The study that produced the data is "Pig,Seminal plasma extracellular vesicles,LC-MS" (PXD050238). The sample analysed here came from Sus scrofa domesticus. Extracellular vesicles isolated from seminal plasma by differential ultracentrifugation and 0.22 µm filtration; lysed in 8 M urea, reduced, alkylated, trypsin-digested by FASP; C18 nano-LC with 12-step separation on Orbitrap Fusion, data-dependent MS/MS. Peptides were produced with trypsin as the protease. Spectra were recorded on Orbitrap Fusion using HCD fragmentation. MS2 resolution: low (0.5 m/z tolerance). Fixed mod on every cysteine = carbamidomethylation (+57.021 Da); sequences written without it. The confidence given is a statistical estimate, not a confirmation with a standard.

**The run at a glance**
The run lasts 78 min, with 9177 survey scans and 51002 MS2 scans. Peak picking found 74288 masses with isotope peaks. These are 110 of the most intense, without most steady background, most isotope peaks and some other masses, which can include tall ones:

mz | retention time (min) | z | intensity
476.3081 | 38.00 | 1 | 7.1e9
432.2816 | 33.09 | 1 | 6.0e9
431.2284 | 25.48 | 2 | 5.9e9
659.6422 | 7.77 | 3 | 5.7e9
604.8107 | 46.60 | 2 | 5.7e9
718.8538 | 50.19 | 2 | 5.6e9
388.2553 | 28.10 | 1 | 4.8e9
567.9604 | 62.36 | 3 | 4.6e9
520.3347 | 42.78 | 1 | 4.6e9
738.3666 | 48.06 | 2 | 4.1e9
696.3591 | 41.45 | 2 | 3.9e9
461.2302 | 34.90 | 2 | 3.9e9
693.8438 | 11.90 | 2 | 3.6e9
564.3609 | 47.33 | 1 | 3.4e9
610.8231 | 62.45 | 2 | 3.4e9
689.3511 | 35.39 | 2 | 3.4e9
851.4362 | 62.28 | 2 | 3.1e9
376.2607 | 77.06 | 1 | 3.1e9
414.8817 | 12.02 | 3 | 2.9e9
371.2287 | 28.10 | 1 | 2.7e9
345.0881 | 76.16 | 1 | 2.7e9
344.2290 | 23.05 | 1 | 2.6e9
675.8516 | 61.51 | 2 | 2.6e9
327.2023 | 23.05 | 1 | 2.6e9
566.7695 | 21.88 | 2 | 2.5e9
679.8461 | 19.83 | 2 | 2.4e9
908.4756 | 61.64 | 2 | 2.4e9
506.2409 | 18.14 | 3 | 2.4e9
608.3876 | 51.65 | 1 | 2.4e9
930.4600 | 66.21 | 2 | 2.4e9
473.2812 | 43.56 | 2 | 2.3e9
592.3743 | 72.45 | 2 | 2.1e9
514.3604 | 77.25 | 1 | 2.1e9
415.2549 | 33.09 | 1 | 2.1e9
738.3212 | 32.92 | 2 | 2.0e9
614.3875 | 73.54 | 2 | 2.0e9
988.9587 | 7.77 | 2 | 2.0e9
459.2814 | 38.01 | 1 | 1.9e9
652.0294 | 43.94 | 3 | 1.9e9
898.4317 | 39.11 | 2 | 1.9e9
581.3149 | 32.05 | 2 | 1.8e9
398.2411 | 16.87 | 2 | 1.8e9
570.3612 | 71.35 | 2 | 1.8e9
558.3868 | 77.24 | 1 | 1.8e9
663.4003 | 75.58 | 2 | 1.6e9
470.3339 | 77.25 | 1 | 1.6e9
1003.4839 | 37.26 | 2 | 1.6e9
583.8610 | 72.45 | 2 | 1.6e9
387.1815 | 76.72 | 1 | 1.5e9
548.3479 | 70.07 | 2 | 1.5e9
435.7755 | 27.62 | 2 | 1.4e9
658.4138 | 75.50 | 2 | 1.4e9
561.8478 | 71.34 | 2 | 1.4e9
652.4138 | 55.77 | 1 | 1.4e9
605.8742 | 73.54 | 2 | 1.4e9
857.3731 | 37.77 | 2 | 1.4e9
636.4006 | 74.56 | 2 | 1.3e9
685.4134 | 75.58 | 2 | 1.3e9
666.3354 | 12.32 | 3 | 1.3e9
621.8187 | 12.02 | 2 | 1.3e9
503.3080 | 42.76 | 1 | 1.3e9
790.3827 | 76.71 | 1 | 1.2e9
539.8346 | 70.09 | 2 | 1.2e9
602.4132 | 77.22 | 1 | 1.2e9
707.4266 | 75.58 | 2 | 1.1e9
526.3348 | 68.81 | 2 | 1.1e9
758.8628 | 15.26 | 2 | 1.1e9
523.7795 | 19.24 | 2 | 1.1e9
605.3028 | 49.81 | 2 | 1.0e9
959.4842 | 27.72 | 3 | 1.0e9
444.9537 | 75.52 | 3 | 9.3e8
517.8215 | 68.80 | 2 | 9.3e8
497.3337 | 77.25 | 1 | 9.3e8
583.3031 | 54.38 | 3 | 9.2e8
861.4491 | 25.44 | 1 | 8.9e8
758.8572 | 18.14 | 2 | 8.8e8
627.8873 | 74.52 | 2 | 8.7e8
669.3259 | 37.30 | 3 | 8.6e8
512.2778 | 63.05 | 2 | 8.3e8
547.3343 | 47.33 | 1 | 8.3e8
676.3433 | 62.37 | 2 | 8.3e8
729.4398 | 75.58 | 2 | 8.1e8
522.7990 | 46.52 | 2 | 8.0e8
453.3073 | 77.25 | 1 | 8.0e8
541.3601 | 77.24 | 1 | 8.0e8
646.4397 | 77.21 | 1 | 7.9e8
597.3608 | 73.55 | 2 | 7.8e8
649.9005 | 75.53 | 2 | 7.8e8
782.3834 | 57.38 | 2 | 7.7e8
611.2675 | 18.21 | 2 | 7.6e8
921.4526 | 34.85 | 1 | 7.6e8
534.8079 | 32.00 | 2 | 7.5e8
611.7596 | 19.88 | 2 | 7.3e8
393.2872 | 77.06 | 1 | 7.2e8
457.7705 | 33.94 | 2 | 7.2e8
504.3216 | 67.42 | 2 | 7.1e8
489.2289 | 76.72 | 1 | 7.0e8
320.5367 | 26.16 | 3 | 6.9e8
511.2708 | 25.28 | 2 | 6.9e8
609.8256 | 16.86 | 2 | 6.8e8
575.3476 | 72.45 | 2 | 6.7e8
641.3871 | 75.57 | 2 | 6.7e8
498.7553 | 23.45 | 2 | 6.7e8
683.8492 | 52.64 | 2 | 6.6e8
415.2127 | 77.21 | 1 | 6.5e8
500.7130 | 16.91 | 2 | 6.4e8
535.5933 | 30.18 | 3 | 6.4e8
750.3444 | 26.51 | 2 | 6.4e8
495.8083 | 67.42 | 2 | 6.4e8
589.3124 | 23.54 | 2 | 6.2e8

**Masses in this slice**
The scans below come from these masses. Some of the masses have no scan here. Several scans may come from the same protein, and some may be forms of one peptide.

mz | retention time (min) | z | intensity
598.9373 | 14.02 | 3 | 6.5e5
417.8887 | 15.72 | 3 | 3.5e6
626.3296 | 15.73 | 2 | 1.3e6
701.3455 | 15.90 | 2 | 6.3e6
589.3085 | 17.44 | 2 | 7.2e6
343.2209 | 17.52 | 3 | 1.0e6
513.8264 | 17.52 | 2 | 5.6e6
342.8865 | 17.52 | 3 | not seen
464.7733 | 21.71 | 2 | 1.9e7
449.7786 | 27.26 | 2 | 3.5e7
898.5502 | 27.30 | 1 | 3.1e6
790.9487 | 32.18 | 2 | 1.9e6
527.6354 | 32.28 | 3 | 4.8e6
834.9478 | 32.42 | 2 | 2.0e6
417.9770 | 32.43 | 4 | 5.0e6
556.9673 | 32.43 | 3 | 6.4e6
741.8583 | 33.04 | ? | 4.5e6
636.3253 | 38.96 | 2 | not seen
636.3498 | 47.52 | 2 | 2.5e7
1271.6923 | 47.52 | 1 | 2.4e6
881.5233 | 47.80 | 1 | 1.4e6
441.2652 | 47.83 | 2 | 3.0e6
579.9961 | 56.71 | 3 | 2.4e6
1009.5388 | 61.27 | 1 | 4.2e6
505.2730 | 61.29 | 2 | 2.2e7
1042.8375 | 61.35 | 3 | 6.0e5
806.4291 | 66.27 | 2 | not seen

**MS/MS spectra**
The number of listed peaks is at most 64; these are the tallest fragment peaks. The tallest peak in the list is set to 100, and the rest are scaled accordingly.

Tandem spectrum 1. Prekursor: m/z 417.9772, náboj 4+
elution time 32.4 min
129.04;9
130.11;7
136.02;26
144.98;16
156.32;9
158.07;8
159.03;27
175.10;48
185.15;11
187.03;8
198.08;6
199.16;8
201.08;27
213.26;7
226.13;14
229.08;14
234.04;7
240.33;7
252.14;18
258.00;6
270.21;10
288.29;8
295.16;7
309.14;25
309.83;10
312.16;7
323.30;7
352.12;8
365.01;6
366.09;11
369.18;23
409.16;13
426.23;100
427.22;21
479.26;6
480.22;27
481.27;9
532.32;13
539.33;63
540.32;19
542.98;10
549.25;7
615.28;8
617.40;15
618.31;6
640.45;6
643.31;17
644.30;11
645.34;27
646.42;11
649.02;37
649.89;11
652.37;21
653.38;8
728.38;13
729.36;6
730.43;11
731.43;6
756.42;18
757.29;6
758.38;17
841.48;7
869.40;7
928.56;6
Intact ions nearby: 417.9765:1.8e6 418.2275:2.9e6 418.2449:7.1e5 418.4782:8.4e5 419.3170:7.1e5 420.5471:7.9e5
Interpreted peaks:
175.10 → y1
312.16 → y2
369.18 → y3
185.15 → y3 2+
426.23 → y4
539.33 → y5
270.21 → y5 2+
652.37 → y6
928.56 → y8
542.98 → y9 2+
649.02 → y11 2+
144.98 → b2
158.07 → y1-NH3
295.16 → y2-NH3
352.12 → y3-NH3
409.16 → y4-NH3
226.13 → b3-H2O
136.02 → imm(Y)
427.22 → y4 M+1
540.32 → y5 M+1
653.38 → y6 M+1
Best match: GSVEPDRYIILGGHR [99%]

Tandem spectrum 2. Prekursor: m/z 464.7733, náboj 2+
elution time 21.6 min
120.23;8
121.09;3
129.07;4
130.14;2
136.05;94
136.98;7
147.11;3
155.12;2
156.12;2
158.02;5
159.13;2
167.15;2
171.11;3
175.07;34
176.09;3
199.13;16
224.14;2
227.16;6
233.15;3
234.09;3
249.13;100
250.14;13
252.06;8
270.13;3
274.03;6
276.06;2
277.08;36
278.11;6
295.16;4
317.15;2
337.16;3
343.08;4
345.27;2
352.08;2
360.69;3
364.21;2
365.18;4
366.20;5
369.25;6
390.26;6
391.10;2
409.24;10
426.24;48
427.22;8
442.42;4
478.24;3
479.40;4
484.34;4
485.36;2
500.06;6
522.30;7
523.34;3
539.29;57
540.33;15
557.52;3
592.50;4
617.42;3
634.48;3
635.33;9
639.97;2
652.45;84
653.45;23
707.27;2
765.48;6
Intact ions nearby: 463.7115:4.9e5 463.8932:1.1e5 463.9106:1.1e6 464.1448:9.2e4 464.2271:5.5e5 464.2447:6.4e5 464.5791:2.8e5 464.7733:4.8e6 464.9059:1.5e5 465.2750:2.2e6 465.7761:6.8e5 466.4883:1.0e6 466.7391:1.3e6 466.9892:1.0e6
Compared with scan 1, this peptide measures about 740.35 Da lighter. The peaks in common include scan 1's y1, y3, y4, y5 and y6.
Interpreted peaks:
175.07 → y1
369.25 → y3
426.24 → y4
539.29 → y5
652.45 → y6
765.48 → y7
277.08 → b2
390.26 → b3
617.42 → b6
295.16 → y2-NH3
409.24 → y4-NH3
522.30 → y5-NH3
635.33 → y6-NH3
249.13 → a2
427.22 → y4 M+1
523.34 → y5-NH3 M+1
540.33 → y5 M+1
653.45 → y6 M+1
Best match: YIILGGHR [99%]

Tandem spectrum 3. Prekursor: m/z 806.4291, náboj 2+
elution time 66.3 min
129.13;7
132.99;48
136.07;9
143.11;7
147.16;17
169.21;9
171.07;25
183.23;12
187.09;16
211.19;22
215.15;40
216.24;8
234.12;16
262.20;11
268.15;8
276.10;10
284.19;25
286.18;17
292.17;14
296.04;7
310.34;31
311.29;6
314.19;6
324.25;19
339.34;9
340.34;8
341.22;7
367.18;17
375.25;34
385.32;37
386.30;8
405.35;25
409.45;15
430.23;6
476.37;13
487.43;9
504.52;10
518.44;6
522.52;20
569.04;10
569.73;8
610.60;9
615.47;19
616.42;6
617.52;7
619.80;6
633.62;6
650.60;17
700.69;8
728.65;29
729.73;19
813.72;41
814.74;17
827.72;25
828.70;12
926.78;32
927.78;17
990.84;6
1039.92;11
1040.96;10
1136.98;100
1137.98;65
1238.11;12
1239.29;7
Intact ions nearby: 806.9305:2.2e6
Interpreted peaks:
147.16 → y1
310.34 → y2
409.45 → y3
522.52 → y4
650.60 → y5
813.72 → y6
926.78 → y7
1039.92 → y8
1136.98 → y9
569.04 → y9 2+
1238.11 → y10
619.80 → y10 2+
215.15 → b2
375.25 → b3
476.37 → b4
129.13 → y1-H2O
504.52 → y4-H2O
633.62 → y5-NH3
187.09 → a2
136.07 → imm(Y)
814.74 → y6 M+1
927.78 → y7 M+1
1137.98 → y9 M+1
1239.29 → y10 M+1
Best match: VDCTPLLYQLVYK [99%]

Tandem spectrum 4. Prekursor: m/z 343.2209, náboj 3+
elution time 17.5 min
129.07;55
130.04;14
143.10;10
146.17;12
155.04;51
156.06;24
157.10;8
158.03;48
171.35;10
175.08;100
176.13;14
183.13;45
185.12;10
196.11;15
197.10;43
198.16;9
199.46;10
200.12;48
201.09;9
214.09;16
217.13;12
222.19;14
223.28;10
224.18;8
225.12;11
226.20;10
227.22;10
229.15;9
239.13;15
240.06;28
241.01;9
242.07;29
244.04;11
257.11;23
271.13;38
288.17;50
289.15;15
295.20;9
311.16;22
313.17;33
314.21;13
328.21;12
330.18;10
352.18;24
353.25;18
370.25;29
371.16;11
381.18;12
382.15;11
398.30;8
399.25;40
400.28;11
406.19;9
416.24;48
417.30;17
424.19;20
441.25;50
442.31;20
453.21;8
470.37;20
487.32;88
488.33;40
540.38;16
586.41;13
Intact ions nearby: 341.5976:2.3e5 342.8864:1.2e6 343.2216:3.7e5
Interpreted peaks:
175.08 → y1
288.17 → y2
416.24 → y3
487.32 → y4
586.41 → y5
257.11 → b2
129.07 → b2 2+
441.25 → b4
540.38 → b5
398.30 → y3-H2O
239.13 → b2-H2O
240.06 → b2-NH3
352.18 → b3-H2O
229.15 → a2
271.13 → b5 2+ or y2-NH3
370.25 → b3 or b7 2+
417.30 → y3 M+1
442.31 → b4 M+1
488.33 → y4 M+1
Best match: KQLAVAQLR as its M+1 isotope [99%]

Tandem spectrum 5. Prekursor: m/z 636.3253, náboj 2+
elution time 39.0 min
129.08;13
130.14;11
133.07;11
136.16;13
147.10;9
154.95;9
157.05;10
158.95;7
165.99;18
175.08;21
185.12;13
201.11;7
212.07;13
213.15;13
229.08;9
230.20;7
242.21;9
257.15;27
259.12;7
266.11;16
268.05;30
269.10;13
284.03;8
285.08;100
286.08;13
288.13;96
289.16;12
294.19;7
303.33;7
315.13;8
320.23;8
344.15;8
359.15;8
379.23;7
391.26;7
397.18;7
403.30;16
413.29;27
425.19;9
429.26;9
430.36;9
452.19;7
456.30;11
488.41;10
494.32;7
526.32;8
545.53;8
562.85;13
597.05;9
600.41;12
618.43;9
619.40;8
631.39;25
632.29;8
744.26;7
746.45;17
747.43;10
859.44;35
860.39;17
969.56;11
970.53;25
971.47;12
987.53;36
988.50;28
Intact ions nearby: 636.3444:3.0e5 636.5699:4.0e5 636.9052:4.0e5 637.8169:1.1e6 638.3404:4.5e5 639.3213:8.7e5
Interpreted peaks:
175.08 → y1
288.13 → y2
403.30 → y3
631.39 → y5
746.45 → y6
859.44 → y7
430.36 → y7 2+
987.53 → y8
494.32 → y8 2+
562.85 → y9 2+
285.08 → b2
413.29 → b3
526.32 → b4
157.05 → y1-H2O
969.56 → y8-H2O
970.53 → y8-NH3
257.15 → a2
632.29 → y5 M+1
747.43 → y6 M+1
860.39 → y7 M+1
971.47 → y8-NH3 M+1
988.50 → y8 M+1
Best match: FHQLDIDDLR [99%]

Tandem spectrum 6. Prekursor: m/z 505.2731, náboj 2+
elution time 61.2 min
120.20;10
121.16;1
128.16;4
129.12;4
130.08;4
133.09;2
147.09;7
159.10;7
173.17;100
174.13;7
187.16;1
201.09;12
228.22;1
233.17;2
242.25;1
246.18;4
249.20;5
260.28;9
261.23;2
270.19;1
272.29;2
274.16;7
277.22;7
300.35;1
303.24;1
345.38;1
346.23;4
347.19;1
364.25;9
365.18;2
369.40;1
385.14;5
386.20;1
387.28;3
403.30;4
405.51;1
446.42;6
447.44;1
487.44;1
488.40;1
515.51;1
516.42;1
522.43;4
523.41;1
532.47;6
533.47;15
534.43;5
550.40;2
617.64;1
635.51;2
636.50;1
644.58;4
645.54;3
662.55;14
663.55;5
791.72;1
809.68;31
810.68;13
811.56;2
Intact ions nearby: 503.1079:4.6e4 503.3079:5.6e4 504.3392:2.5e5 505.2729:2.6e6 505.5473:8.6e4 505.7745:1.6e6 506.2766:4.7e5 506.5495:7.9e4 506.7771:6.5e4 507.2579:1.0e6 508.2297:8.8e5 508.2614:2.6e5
Interpreted peaks:
147.09 → y1
260.28 → y2
446.42 → y3
533.47 → y4
662.55 → y5
809.68 → y6
201.09 → b2
644.58 → y5-H2O
173.17 → a2
120.20 → imm(F)
159.10 → imm(W)
447.44 → y3 M+1
534.43 → y4 M+1
663.55 → y5 M+1
810.68 → y6 M+1
Best match: SLFESWLK [99%]

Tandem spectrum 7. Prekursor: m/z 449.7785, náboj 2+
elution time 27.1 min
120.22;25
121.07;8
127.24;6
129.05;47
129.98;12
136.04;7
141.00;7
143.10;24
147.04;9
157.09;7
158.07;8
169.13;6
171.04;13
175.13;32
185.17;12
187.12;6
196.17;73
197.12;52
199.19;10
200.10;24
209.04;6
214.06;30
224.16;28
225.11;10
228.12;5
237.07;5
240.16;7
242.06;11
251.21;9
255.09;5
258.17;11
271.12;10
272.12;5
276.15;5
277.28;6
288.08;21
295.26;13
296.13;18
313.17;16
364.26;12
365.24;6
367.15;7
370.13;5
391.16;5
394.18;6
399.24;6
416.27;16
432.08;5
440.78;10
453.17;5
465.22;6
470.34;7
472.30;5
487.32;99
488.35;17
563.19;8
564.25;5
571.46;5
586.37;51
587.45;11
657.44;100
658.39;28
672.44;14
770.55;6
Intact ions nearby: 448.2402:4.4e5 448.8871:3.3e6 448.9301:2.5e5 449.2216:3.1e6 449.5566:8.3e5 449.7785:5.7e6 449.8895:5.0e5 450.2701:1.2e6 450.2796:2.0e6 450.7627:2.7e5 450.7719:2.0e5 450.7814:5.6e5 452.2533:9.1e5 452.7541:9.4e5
Interpreted peaks:
175.13 → y1
288.08 → y2
416.27 → y3
487.32 → y4
586.37 → y5
657.44 → y6
770.55 → y7
242.06 → b2
313.17 → b3
157.09 → y1-H2O
158.07 → y1-NH3
399.24 → y3-NH3
470.34 → y4-NH3
224.16 → b2-H2O
295.26 → b3-H2O
296.13 → b3-NH3
394.18 → b4-H2O
465.22 → b5-H2O
440.78 → parent-H2O 2+
488.35 → y4 M+1
587.45 → y5 M+1
658.39 → y6 M+1
Best match: QLAVAQLR [99%]

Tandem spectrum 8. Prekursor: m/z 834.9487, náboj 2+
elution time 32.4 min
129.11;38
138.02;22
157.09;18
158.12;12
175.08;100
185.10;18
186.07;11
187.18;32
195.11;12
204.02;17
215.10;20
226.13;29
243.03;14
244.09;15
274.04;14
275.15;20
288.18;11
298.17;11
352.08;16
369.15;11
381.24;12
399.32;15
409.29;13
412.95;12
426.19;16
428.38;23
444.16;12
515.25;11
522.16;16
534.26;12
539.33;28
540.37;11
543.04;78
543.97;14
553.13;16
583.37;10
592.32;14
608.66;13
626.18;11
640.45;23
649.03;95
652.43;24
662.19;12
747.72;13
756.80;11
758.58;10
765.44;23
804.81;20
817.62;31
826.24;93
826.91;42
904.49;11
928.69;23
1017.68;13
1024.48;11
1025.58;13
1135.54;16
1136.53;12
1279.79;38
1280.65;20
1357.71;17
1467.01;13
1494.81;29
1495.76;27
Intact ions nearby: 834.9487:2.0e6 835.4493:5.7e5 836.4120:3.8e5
The same neutral mass as scan 1, at another charge and at about the same time. Shared peaks include that scan's y1, y3, y4, y5, y6, y8, y9 2+ and y11 2+.
Interpreted peaks:
175.08 → y1
369.15 → y3
426.19 → y4
539.33 → y5
652.43 → y6
765.44 → y7
928.69 → y8
543.04 → y9 2+
649.03 → y11 2+
244.09 → b3
904.49 → b8
1357.71 → b13
1494.81 → b14
157.09 → y1-H2O
409.29 → y4-NH3
226.13 → b3-H2O
826.24 → parent-H2O 2+
826.91 → parent-NH3 2+
540.37 → y5 M+1
1495.76 → b14 M+1
Best match: GSVEPDRYIILGGHR [98%]

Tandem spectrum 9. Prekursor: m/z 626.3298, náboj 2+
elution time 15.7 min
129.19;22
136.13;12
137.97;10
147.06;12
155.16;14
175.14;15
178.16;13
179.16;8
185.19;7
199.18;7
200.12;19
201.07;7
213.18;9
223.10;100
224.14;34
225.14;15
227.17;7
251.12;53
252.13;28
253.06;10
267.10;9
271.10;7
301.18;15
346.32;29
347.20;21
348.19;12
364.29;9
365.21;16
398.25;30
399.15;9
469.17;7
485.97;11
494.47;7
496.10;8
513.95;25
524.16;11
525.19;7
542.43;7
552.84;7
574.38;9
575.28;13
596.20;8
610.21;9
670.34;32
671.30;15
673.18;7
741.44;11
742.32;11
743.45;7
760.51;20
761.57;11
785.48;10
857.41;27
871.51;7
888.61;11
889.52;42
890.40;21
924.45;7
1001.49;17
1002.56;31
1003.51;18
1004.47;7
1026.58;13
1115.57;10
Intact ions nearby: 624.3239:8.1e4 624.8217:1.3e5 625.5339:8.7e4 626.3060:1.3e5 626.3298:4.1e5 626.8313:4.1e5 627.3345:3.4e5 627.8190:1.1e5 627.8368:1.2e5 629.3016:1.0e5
Interpreted peaks:
147.06 → y1
670.34 → y6
741.44 → y7
888.61 → y8
1001.49 → y9
251.12 → b2
364.29 → b3
129.19 → y1-H2O
469.17 → y4-NH3
871.51 → y8-NH3
346.32 → b3-H2O
223.10 → a2
671.30 → y6 M+1
Best match: HIIFAPSSHN[Deamidated]K [95%]

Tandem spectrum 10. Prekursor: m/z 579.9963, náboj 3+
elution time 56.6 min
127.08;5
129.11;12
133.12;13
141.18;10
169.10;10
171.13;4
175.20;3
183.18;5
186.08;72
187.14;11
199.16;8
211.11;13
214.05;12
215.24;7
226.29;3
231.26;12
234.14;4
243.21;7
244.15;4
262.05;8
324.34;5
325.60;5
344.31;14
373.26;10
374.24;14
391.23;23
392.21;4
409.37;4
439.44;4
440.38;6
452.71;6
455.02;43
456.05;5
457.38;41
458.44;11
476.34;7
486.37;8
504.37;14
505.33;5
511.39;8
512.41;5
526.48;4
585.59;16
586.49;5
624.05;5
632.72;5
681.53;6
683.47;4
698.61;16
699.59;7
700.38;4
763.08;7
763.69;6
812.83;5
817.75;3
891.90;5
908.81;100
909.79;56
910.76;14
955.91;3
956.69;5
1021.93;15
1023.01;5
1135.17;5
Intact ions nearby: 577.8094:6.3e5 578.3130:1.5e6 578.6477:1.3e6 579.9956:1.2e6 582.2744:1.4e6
Interpreted peaks:
175.20 → y1
457.38 → y4
585.59 → y5
698.61 → y6
908.81 → y8
455.02 → y8 2+
1021.93 → y9
511.39 → y9 2+
763.08 → y13 2+
812.83 → y14 2+
374.24 → b3
439.44 → y4-H2O
440.38 → y4-NH3
186.08 → a2
458.44 → y4 M+1
699.59 → y6 M+1
909.79 → y8 M+1
1023.01 → y9 M+1
Best match: NVCTELLPLIKPQGR [99%]

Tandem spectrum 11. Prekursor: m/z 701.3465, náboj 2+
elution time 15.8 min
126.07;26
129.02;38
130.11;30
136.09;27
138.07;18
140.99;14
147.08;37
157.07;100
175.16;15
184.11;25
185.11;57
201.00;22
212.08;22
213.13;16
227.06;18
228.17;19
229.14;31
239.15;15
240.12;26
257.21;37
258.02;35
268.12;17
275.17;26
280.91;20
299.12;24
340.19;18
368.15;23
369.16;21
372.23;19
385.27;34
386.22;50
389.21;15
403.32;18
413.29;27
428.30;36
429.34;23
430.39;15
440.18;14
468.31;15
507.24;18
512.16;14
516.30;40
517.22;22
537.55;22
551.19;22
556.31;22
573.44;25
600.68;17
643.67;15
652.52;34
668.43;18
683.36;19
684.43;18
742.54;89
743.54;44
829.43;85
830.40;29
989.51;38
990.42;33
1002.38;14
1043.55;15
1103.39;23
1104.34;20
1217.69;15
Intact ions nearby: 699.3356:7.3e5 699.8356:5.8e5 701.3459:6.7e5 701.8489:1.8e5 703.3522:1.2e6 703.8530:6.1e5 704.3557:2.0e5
Interpreted peaks:
147.08 → y1
275.17 → y2
403.32 → y3
516.30 → y4
742.54 → y6
829.43 → y7
989.51 → y8
1103.39 → y9
1217.69 → y10
185.11 → b2
299.12 → b3
413.29 → b4
129.02 → y1-H2O
257.21 → y2-H2O
386.22 → y3-NH3
556.31 → b5-NH3
157.07 → a2
385.27 → y3-H2O or a4
743.54 → y6 M+1
830.40 → y7 M+1
1104.34 → y9 M+1
Best match: ALNNCSPELQQK [99%]

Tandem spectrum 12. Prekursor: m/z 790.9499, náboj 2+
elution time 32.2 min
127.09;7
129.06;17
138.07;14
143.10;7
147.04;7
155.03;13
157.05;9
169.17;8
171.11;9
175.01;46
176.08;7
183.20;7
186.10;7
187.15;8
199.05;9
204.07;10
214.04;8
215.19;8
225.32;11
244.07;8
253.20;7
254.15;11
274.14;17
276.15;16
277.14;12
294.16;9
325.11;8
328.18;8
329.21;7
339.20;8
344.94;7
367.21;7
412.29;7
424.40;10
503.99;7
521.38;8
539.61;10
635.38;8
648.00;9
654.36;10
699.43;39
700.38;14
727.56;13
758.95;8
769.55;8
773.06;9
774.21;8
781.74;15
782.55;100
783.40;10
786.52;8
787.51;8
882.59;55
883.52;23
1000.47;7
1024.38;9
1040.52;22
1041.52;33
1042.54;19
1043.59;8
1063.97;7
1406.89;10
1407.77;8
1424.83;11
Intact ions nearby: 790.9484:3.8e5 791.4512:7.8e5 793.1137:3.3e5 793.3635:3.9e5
Interpreted peaks:
175.01 → y1
274.14 → y2
769.55 → y7
882.59 → y8
1424.83 → y13
699.43 → b6
1040.52 → b9
654.36 → b12 2+
1406.89 → b13
157.05 → y1-H2O
328.18 → y3-NH3
253.20 → b2-NH3
339.20 → b3-H2O
129.06 → a1
700.38 → b6 M+1
883.52 → y8 M+1
1407.77 → b13 M+1
Best match: RLSQVDLNNPVAVR [99%]

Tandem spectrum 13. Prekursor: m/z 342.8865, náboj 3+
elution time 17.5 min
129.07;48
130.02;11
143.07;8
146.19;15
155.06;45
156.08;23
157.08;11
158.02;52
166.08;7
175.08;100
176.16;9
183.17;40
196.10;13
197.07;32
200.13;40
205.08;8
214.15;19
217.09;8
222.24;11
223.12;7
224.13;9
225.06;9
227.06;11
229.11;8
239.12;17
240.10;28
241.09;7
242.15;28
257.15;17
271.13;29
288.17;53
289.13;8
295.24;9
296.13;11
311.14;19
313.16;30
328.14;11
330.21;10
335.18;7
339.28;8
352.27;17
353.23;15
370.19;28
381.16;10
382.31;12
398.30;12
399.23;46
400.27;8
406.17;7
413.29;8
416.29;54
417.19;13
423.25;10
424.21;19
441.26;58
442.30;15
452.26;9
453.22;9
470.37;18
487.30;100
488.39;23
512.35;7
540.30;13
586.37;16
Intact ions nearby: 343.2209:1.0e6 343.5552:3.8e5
Compared with scan 7, the neutral mass is about 128.10 Da heavier. Shared peaks include that scan's y1, y2, y3, y4 and y5. Moved by the same mass: that scan's b3 to 441.26 (b4 here).
Interpreted peaks:
175.08 → y1
288.17 → y2
416.29 → y3
487.30 → y4
586.37 → y5
257.15 → b2
129.07 → b2 2+
441.26 → b4
540.30 → b5
239.12 → b2-H2O
240.10 → b2-NH3
229.11 → a2
271.13 → y2-NH3 or b5 2+
370.19 → b3 or b7 2+
417.19 → y3 M+1
442.30 → b4 M+1
488.39 → y4 M+1
Best match: KQLAVAQLR [99%]

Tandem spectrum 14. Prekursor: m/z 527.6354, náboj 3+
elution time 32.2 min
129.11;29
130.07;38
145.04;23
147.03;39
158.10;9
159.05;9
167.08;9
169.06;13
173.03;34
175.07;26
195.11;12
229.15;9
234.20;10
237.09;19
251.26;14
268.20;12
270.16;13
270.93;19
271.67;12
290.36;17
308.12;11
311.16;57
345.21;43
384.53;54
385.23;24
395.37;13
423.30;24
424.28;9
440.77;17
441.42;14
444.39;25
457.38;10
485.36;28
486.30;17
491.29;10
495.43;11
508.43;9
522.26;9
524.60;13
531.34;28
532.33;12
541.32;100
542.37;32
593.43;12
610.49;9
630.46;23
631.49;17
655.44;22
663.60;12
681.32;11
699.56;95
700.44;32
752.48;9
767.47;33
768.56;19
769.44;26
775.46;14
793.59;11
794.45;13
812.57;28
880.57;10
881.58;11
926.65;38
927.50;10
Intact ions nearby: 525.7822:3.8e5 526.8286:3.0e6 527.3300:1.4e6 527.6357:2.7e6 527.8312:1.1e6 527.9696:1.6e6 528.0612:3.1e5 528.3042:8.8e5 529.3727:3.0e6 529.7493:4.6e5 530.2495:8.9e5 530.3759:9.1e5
Same neutral mass as scan 12, at another charge and at about the same time. Recurring here: scan 12's b6, y1 and y7.
Interpreted peaks:
175.07 → y1
345.21 → y3
444.39 → y4
541.32 → y5
655.44 → y6
769.44 → y7
385.23 → y7 2+
270.16 → b2
485.36 → b4
699.56 → b6
812.57 → b7
926.65 → b8
129.11 → a1
542.37 → y5 M+1
700.44 → b6 M+1
927.50 → b8 M+1
Best match: RLSQVDLNNPVAVR [99%]

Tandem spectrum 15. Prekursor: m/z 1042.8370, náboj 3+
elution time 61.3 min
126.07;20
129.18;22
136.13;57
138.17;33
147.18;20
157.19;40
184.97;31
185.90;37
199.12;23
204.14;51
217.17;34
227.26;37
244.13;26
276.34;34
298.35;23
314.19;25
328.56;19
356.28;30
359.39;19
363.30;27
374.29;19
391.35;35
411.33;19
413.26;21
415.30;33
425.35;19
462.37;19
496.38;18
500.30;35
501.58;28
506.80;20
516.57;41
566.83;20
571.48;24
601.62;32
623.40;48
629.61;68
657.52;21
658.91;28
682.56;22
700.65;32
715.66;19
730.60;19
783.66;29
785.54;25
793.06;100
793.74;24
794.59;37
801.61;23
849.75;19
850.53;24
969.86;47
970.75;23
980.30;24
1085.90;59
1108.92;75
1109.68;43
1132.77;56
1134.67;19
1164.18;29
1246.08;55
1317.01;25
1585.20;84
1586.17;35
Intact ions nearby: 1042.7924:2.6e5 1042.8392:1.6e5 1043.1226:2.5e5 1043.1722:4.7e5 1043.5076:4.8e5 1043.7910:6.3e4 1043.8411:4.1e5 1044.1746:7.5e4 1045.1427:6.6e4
Interpreted peaks:
147.18 → y1
276.34 → y2
363.30 → y3
462.37 → y4
794.59 → y7
1085.90 → y10
1585.20 → y15
793.06 → y15 2+
849.75 → y16 2+
314.19 → b3
500.30 → b5
571.48 → b6
700.65 → b7
801.61 → b8
969.86 → b10
1132.77 → b11
1317.01 → b13
715.66 → b14 2+
425.35 → b4-H2O
682.56 → b7-H2O
783.66 → b8-H2O
157.19 → a2
136.13 → imm(Y)
970.75 → b10 M+1
1586.17 → y15 M+1
Best match: SPEEGAETPAYLALLPSDAEGPHGQFVSEK [99%]

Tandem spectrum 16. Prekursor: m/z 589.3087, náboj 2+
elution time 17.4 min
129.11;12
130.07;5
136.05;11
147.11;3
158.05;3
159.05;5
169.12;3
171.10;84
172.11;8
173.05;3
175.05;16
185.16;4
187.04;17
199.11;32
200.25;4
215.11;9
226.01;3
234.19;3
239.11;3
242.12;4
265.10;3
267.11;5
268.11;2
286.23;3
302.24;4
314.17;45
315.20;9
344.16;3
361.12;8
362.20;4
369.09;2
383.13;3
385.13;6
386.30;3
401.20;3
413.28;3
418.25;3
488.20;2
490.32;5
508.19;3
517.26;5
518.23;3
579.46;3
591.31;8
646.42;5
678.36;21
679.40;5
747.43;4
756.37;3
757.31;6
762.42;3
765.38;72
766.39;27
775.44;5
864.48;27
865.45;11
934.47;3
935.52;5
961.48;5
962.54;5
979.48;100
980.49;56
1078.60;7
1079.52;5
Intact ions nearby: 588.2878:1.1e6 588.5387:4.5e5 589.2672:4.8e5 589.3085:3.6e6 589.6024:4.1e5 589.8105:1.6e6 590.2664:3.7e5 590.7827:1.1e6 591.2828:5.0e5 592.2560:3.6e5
Interpreted peaks:
175.05 → y1
361.12 → y3
591.31 → y5
678.36 → y6
765.38 → y7
864.48 → y8
979.48 → y9
1078.60 → y10
199.11 → b2
314.17 → b3
413.28 → b4
158.05 → y1-NH3
344.16 → y3-NH3
747.43 → y7-H2O
961.48 → y9-H2O
962.54 → y9-NH3
171.10 → a2
286.23 → a3
679.40 → y6 M+1
766.39 → y7 M+1
865.45 → y8 M+1
980.49 → y9 M+1
1079.52 → y10 M+1
Best match: VVN[Deamidated]VSSTESVR [99%]

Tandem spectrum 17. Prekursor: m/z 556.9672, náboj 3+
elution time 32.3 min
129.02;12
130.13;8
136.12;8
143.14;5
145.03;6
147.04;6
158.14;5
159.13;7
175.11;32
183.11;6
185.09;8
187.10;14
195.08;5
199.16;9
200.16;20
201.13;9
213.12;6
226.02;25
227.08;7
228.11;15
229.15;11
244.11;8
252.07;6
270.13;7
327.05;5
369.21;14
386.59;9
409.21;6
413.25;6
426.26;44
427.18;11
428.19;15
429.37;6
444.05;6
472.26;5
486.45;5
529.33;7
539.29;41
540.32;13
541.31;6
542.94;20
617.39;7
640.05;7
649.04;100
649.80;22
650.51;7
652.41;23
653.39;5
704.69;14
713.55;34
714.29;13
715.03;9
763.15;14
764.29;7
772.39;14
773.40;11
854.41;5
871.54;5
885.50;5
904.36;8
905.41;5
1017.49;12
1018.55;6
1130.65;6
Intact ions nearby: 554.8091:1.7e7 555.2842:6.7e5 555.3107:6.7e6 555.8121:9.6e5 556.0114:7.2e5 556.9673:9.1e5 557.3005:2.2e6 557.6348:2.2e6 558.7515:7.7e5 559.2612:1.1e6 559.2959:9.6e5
The same neutral mass as scan 1, in a different charge state and at about the same time. Shared peaks include that scan's y3, y3 2+, y4, y5, y5 2+, y6, y9 2+ and y11 2+.
Interpreted peaks:
175.11 → y1
369.21 → y3
185.09 → y3 2+
426.26 → y4
539.29 → y5
270.13 → y5 2+
652.41 → y6
542.94 → y9 2+
649.04 → y11 2+
713.55 → y12 2+
763.15 → y13 2+
145.03 → b2
244.11 → b3
187.10 → b4 2+
904.36 → b8
1017.49 → b9
1130.65 → b10
158.14 → y1-NH3
409.21 → y4-NH3
226.02 → b3-H2O
136.12 → imm(Y)
427.18 → y4 M+1
540.32 → y5 M+1
653.39 → y6 M+1
905.41 → b8 M+1
1018.55 → b9 M+1
Best match: GSVEPDRYIILGGHR [99%]

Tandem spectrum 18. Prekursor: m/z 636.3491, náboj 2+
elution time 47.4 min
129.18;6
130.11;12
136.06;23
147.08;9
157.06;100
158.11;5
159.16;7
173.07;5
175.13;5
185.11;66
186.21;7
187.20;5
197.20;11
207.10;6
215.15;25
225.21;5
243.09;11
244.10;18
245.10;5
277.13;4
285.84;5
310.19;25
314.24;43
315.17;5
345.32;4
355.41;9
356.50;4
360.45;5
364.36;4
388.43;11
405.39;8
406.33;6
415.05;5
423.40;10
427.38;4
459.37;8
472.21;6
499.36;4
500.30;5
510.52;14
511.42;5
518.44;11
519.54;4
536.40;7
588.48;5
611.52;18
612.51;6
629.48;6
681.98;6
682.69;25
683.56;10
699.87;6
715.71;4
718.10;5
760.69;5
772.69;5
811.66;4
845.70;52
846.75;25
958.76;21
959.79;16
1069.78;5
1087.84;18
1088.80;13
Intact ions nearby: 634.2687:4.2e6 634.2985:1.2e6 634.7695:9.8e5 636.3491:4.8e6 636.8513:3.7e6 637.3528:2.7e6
Interpreted peaks:
147.08 → y1
310.19 → y2
423.40 → y3
510.52 → y4
611.52 → y5
682.69 → y6
845.70 → y7
958.76 → y8
1087.84 → y9
185.11 → b2
314.24 → b3
427.38 → b4
129.18 → y1-H2O
130.11 → y1-NH3
405.39 → y3-H2O
1069.78 → y9-H2O
157.06 → a2
136.06 → imm(Y)
511.42 → y4 M+1
612.51 → y5 M+1
683.56 → y6 M+1
846.75 → y7 M+1
959.79 → y8 M+1
1088.80 → y9 M+1
Best match: ALEIYATSIYK [99%]

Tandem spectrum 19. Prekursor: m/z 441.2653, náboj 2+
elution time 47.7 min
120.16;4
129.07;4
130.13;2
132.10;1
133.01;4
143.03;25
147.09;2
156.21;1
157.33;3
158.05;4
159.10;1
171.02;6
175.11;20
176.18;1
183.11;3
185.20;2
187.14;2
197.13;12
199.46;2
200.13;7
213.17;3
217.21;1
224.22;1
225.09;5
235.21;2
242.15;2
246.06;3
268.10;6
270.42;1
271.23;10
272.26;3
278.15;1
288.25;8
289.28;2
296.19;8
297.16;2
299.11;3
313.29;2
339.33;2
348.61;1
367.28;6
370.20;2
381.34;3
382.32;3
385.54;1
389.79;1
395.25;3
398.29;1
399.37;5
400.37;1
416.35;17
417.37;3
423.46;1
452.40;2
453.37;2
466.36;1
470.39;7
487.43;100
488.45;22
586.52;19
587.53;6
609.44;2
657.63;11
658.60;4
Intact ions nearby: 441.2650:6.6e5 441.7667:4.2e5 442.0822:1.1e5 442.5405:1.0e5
Against scan 7, this peptide measures about 17.03 Da lighter. The peaks in common include that scan's y1, y2, y3, y4, y5 and y6. Shifted by that mass: that scan's b2 to 225.09, b3 to 296.19.
Interpreted peaks:
175.11 → y1
288.25 → y2
416.35 → y3
487.43 → y4
586.52 → y5
657.63 → y6
225.09 → b2
296.19 → b3
395.25 → b4
271.23 → y2-NH3
399.37 → y3-NH3
470.39 → y4-NH3
197.13 → a2
268.10 → a3
400.37 → y3-NH3 M+1
417.37 → y3 M+1
488.45 → y4 M+1
587.53 → y5 M+1
658.60 → y6 M+1
Best match: [Gln->pyro-Glu]-QLAVAQLR [99%]

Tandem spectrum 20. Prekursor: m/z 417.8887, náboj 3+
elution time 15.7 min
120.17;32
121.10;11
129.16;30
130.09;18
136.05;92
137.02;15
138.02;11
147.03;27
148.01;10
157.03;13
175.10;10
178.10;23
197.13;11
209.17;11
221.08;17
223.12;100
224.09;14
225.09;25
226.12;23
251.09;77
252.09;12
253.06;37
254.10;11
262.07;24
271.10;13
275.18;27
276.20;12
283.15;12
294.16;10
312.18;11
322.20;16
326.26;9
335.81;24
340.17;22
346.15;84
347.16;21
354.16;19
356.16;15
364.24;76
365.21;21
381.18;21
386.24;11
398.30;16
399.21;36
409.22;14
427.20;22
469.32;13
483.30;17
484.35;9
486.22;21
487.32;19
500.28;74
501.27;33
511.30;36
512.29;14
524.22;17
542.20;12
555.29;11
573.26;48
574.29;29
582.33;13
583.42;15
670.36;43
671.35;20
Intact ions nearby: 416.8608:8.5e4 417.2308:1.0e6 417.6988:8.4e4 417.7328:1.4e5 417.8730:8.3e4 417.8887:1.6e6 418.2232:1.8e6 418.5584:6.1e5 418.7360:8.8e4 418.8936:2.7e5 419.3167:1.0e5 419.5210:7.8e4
Same neutral mass as scan 9, in a different charge state and at about the same time. Recurring here: scan 9's b2, b3, y1 and y6.
Interpreted peaks:
147.03 → y1
262.07 → y2
399.21 → y3
486.22 → y4
573.26 → y5
670.36 → y6
335.81 → y6 2+
251.09 → b2
364.24 → b3
511.30 → b4
582.33 → b5
340.17 → b6 2+
427.20 → b8 2+
381.18 → y3-H2O
223.12 → a2
120.17 → imm(F)
365.21 → b3 M+1
512.29 → b4 M+1
671.35 → y6 M+1
Best match: HIIFAPSSHN[Deamidated]K [99%]

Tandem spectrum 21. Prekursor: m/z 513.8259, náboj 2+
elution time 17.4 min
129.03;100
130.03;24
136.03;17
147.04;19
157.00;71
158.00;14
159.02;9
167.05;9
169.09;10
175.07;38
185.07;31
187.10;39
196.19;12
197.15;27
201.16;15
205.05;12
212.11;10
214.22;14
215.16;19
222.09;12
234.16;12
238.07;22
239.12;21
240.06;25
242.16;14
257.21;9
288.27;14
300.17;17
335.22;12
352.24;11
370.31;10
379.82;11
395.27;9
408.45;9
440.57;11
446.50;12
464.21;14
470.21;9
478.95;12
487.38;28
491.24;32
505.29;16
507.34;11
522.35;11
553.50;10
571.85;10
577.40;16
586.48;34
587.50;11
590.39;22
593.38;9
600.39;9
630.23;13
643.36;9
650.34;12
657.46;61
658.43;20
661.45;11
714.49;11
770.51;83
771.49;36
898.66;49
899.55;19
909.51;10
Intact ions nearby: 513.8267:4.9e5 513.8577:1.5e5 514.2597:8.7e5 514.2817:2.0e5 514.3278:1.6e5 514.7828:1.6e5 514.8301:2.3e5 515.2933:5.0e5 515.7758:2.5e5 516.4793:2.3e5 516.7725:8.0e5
The same neutral mass as scan 13, at another charge and at about the same time. Shared peaks include scan 13's b2, y1, y2, y4 and y5.
Interpreted peaks:
175.07 → y1
288.27 → y2
487.38 → y4
586.48 → y5
657.46 → y6
770.51 → y7
898.66 → y8
257.21 → b2
370.31 → b3
352.24 → b3-H2O
522.35 → b5-H2O
593.38 → b6-H2O
587.50 → y5 M+1
658.43 → y6 M+1
771.49 → y7 M+1
899.55 → y8 M+1
Best match: KQLAVAQLR [99%]

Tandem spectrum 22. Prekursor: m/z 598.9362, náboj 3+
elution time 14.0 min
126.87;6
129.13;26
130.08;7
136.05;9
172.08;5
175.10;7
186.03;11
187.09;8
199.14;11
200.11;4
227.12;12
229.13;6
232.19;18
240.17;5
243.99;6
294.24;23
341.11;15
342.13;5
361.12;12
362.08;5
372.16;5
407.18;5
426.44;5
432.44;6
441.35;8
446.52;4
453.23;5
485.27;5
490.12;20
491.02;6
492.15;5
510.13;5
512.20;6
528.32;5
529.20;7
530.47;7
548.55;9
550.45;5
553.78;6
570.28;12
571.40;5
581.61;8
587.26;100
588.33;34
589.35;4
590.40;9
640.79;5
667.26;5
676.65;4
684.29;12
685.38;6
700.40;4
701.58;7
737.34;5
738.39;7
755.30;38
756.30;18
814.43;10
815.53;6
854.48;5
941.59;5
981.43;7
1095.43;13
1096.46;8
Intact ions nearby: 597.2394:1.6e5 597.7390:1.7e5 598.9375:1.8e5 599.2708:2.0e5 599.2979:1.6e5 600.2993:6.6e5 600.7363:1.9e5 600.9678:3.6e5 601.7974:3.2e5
Interpreted peaks:
232.19 → y2
361.12 → y3
490.12 → y4
587.26 → y5
294.24 → y5 2+
700.40 → y6
814.43 → y7
854.48 → y15 2+
684.29 → b6
755.30 → b7
981.43 → b9
1095.43 → b10
548.55 → b10 2+
667.26 → b6-NH3
491.02 → y4 M+1
588.33 → y5 M+1
685.38 → b6 M+1
756.30 → b7 M+1
815.53 → y7 M+1
1096.46 → b10 M+1
Best match: SSEHENAPENIPEEGR [99%]

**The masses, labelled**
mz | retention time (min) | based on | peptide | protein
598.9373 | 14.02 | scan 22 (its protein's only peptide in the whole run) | SSEHENAPENIPEEGR | PDZK1IP1 (rests on one peptide)
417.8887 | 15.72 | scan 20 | HIIFAPSSHN[Deamidated]K | NAALAD2
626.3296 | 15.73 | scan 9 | HIIFAPSSHN[Deamidated]K | NAALAD2
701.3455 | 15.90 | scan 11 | ALNNCSPELQQK | Carbonyl reductase (NADPH) (A0A287BL83)
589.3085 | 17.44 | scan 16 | VVN[Deamidated]VSSTESVR | Carbonyl reductase (NADPH) (A0A287BL83)
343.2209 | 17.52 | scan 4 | KQLAVAQLR as its M+1 isotope | NAALAD2
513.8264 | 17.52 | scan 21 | KQLAVAQLR | NAALAD2
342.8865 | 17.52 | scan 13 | KQLAVAQLR | NAALAD2
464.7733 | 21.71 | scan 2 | YIILGGHR | NAALAD2
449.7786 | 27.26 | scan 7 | QLAVAQLR | NAALAD2
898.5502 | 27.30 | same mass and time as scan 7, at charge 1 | QLAVAQLR | NAALAD2
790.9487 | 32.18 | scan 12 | RLSQVDLNNPVAVR | NAALAD2
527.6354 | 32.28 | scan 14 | RLSQVDLNNPVAVR | NAALAD2
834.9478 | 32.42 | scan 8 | GSVEPDRYIILGGHR | NAALAD2
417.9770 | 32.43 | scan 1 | GSVEPDRYIILGGHR | NAALAD2
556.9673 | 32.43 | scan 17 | GSVEPDRYIILGGHR | NAALAD2
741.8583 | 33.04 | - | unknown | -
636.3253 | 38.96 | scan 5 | FHQLDIDDLR | Carbonyl reductase (NADPH) (A0A287BL83)
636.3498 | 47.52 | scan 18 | ALEIYATSIYK | NAALAD2
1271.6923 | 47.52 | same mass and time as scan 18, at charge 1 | ALEIYATSIYK | NAALAD2
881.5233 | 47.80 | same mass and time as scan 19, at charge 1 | [Gln->pyro-Glu]-QLAVAQLR | NAALAD2
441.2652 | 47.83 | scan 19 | [Gln->pyro-Glu]-QLAVAQLR | NAALAD2
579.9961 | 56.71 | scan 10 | NVCTELLPLIKPQGR | Carbonyl reductase (NADPH) (A0A287BL83)
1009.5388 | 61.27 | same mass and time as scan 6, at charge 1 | SLFESWLK | NAALAD2
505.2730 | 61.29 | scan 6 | SLFESWLK | NAALAD2
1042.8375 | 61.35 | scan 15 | SPEEGAETPAYLALLPSDAEGPHGQFVSEK | Carbonyl reductase (NADPH) (A0A287BL83)
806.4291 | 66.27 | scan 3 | VDCTPLLYQLVYK | NAALAD2

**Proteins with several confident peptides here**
- Scans 1, 2, 3, 4, 6, 7, 8, 9, 12, 13, 14, 17, 18, 19, 20 and 21: 9 peptides of N-acetylated-alpha-linked acidic dipeptidase 2 (NAALAD2, A0A8D1G8N6). These scans cover residues 354-368, 454-466, 482-489, 562-570, 593-603, 639-652 and 679-689 of its 741 residues.
- Scans 5, 10, 11, 15 and 16: 5 peptides of Carbonyl reductase (NADPH) (LOC100622246, A0A287BL83). These scans cover residues 59-68, 120-157 and 243-272 of its 281 residues.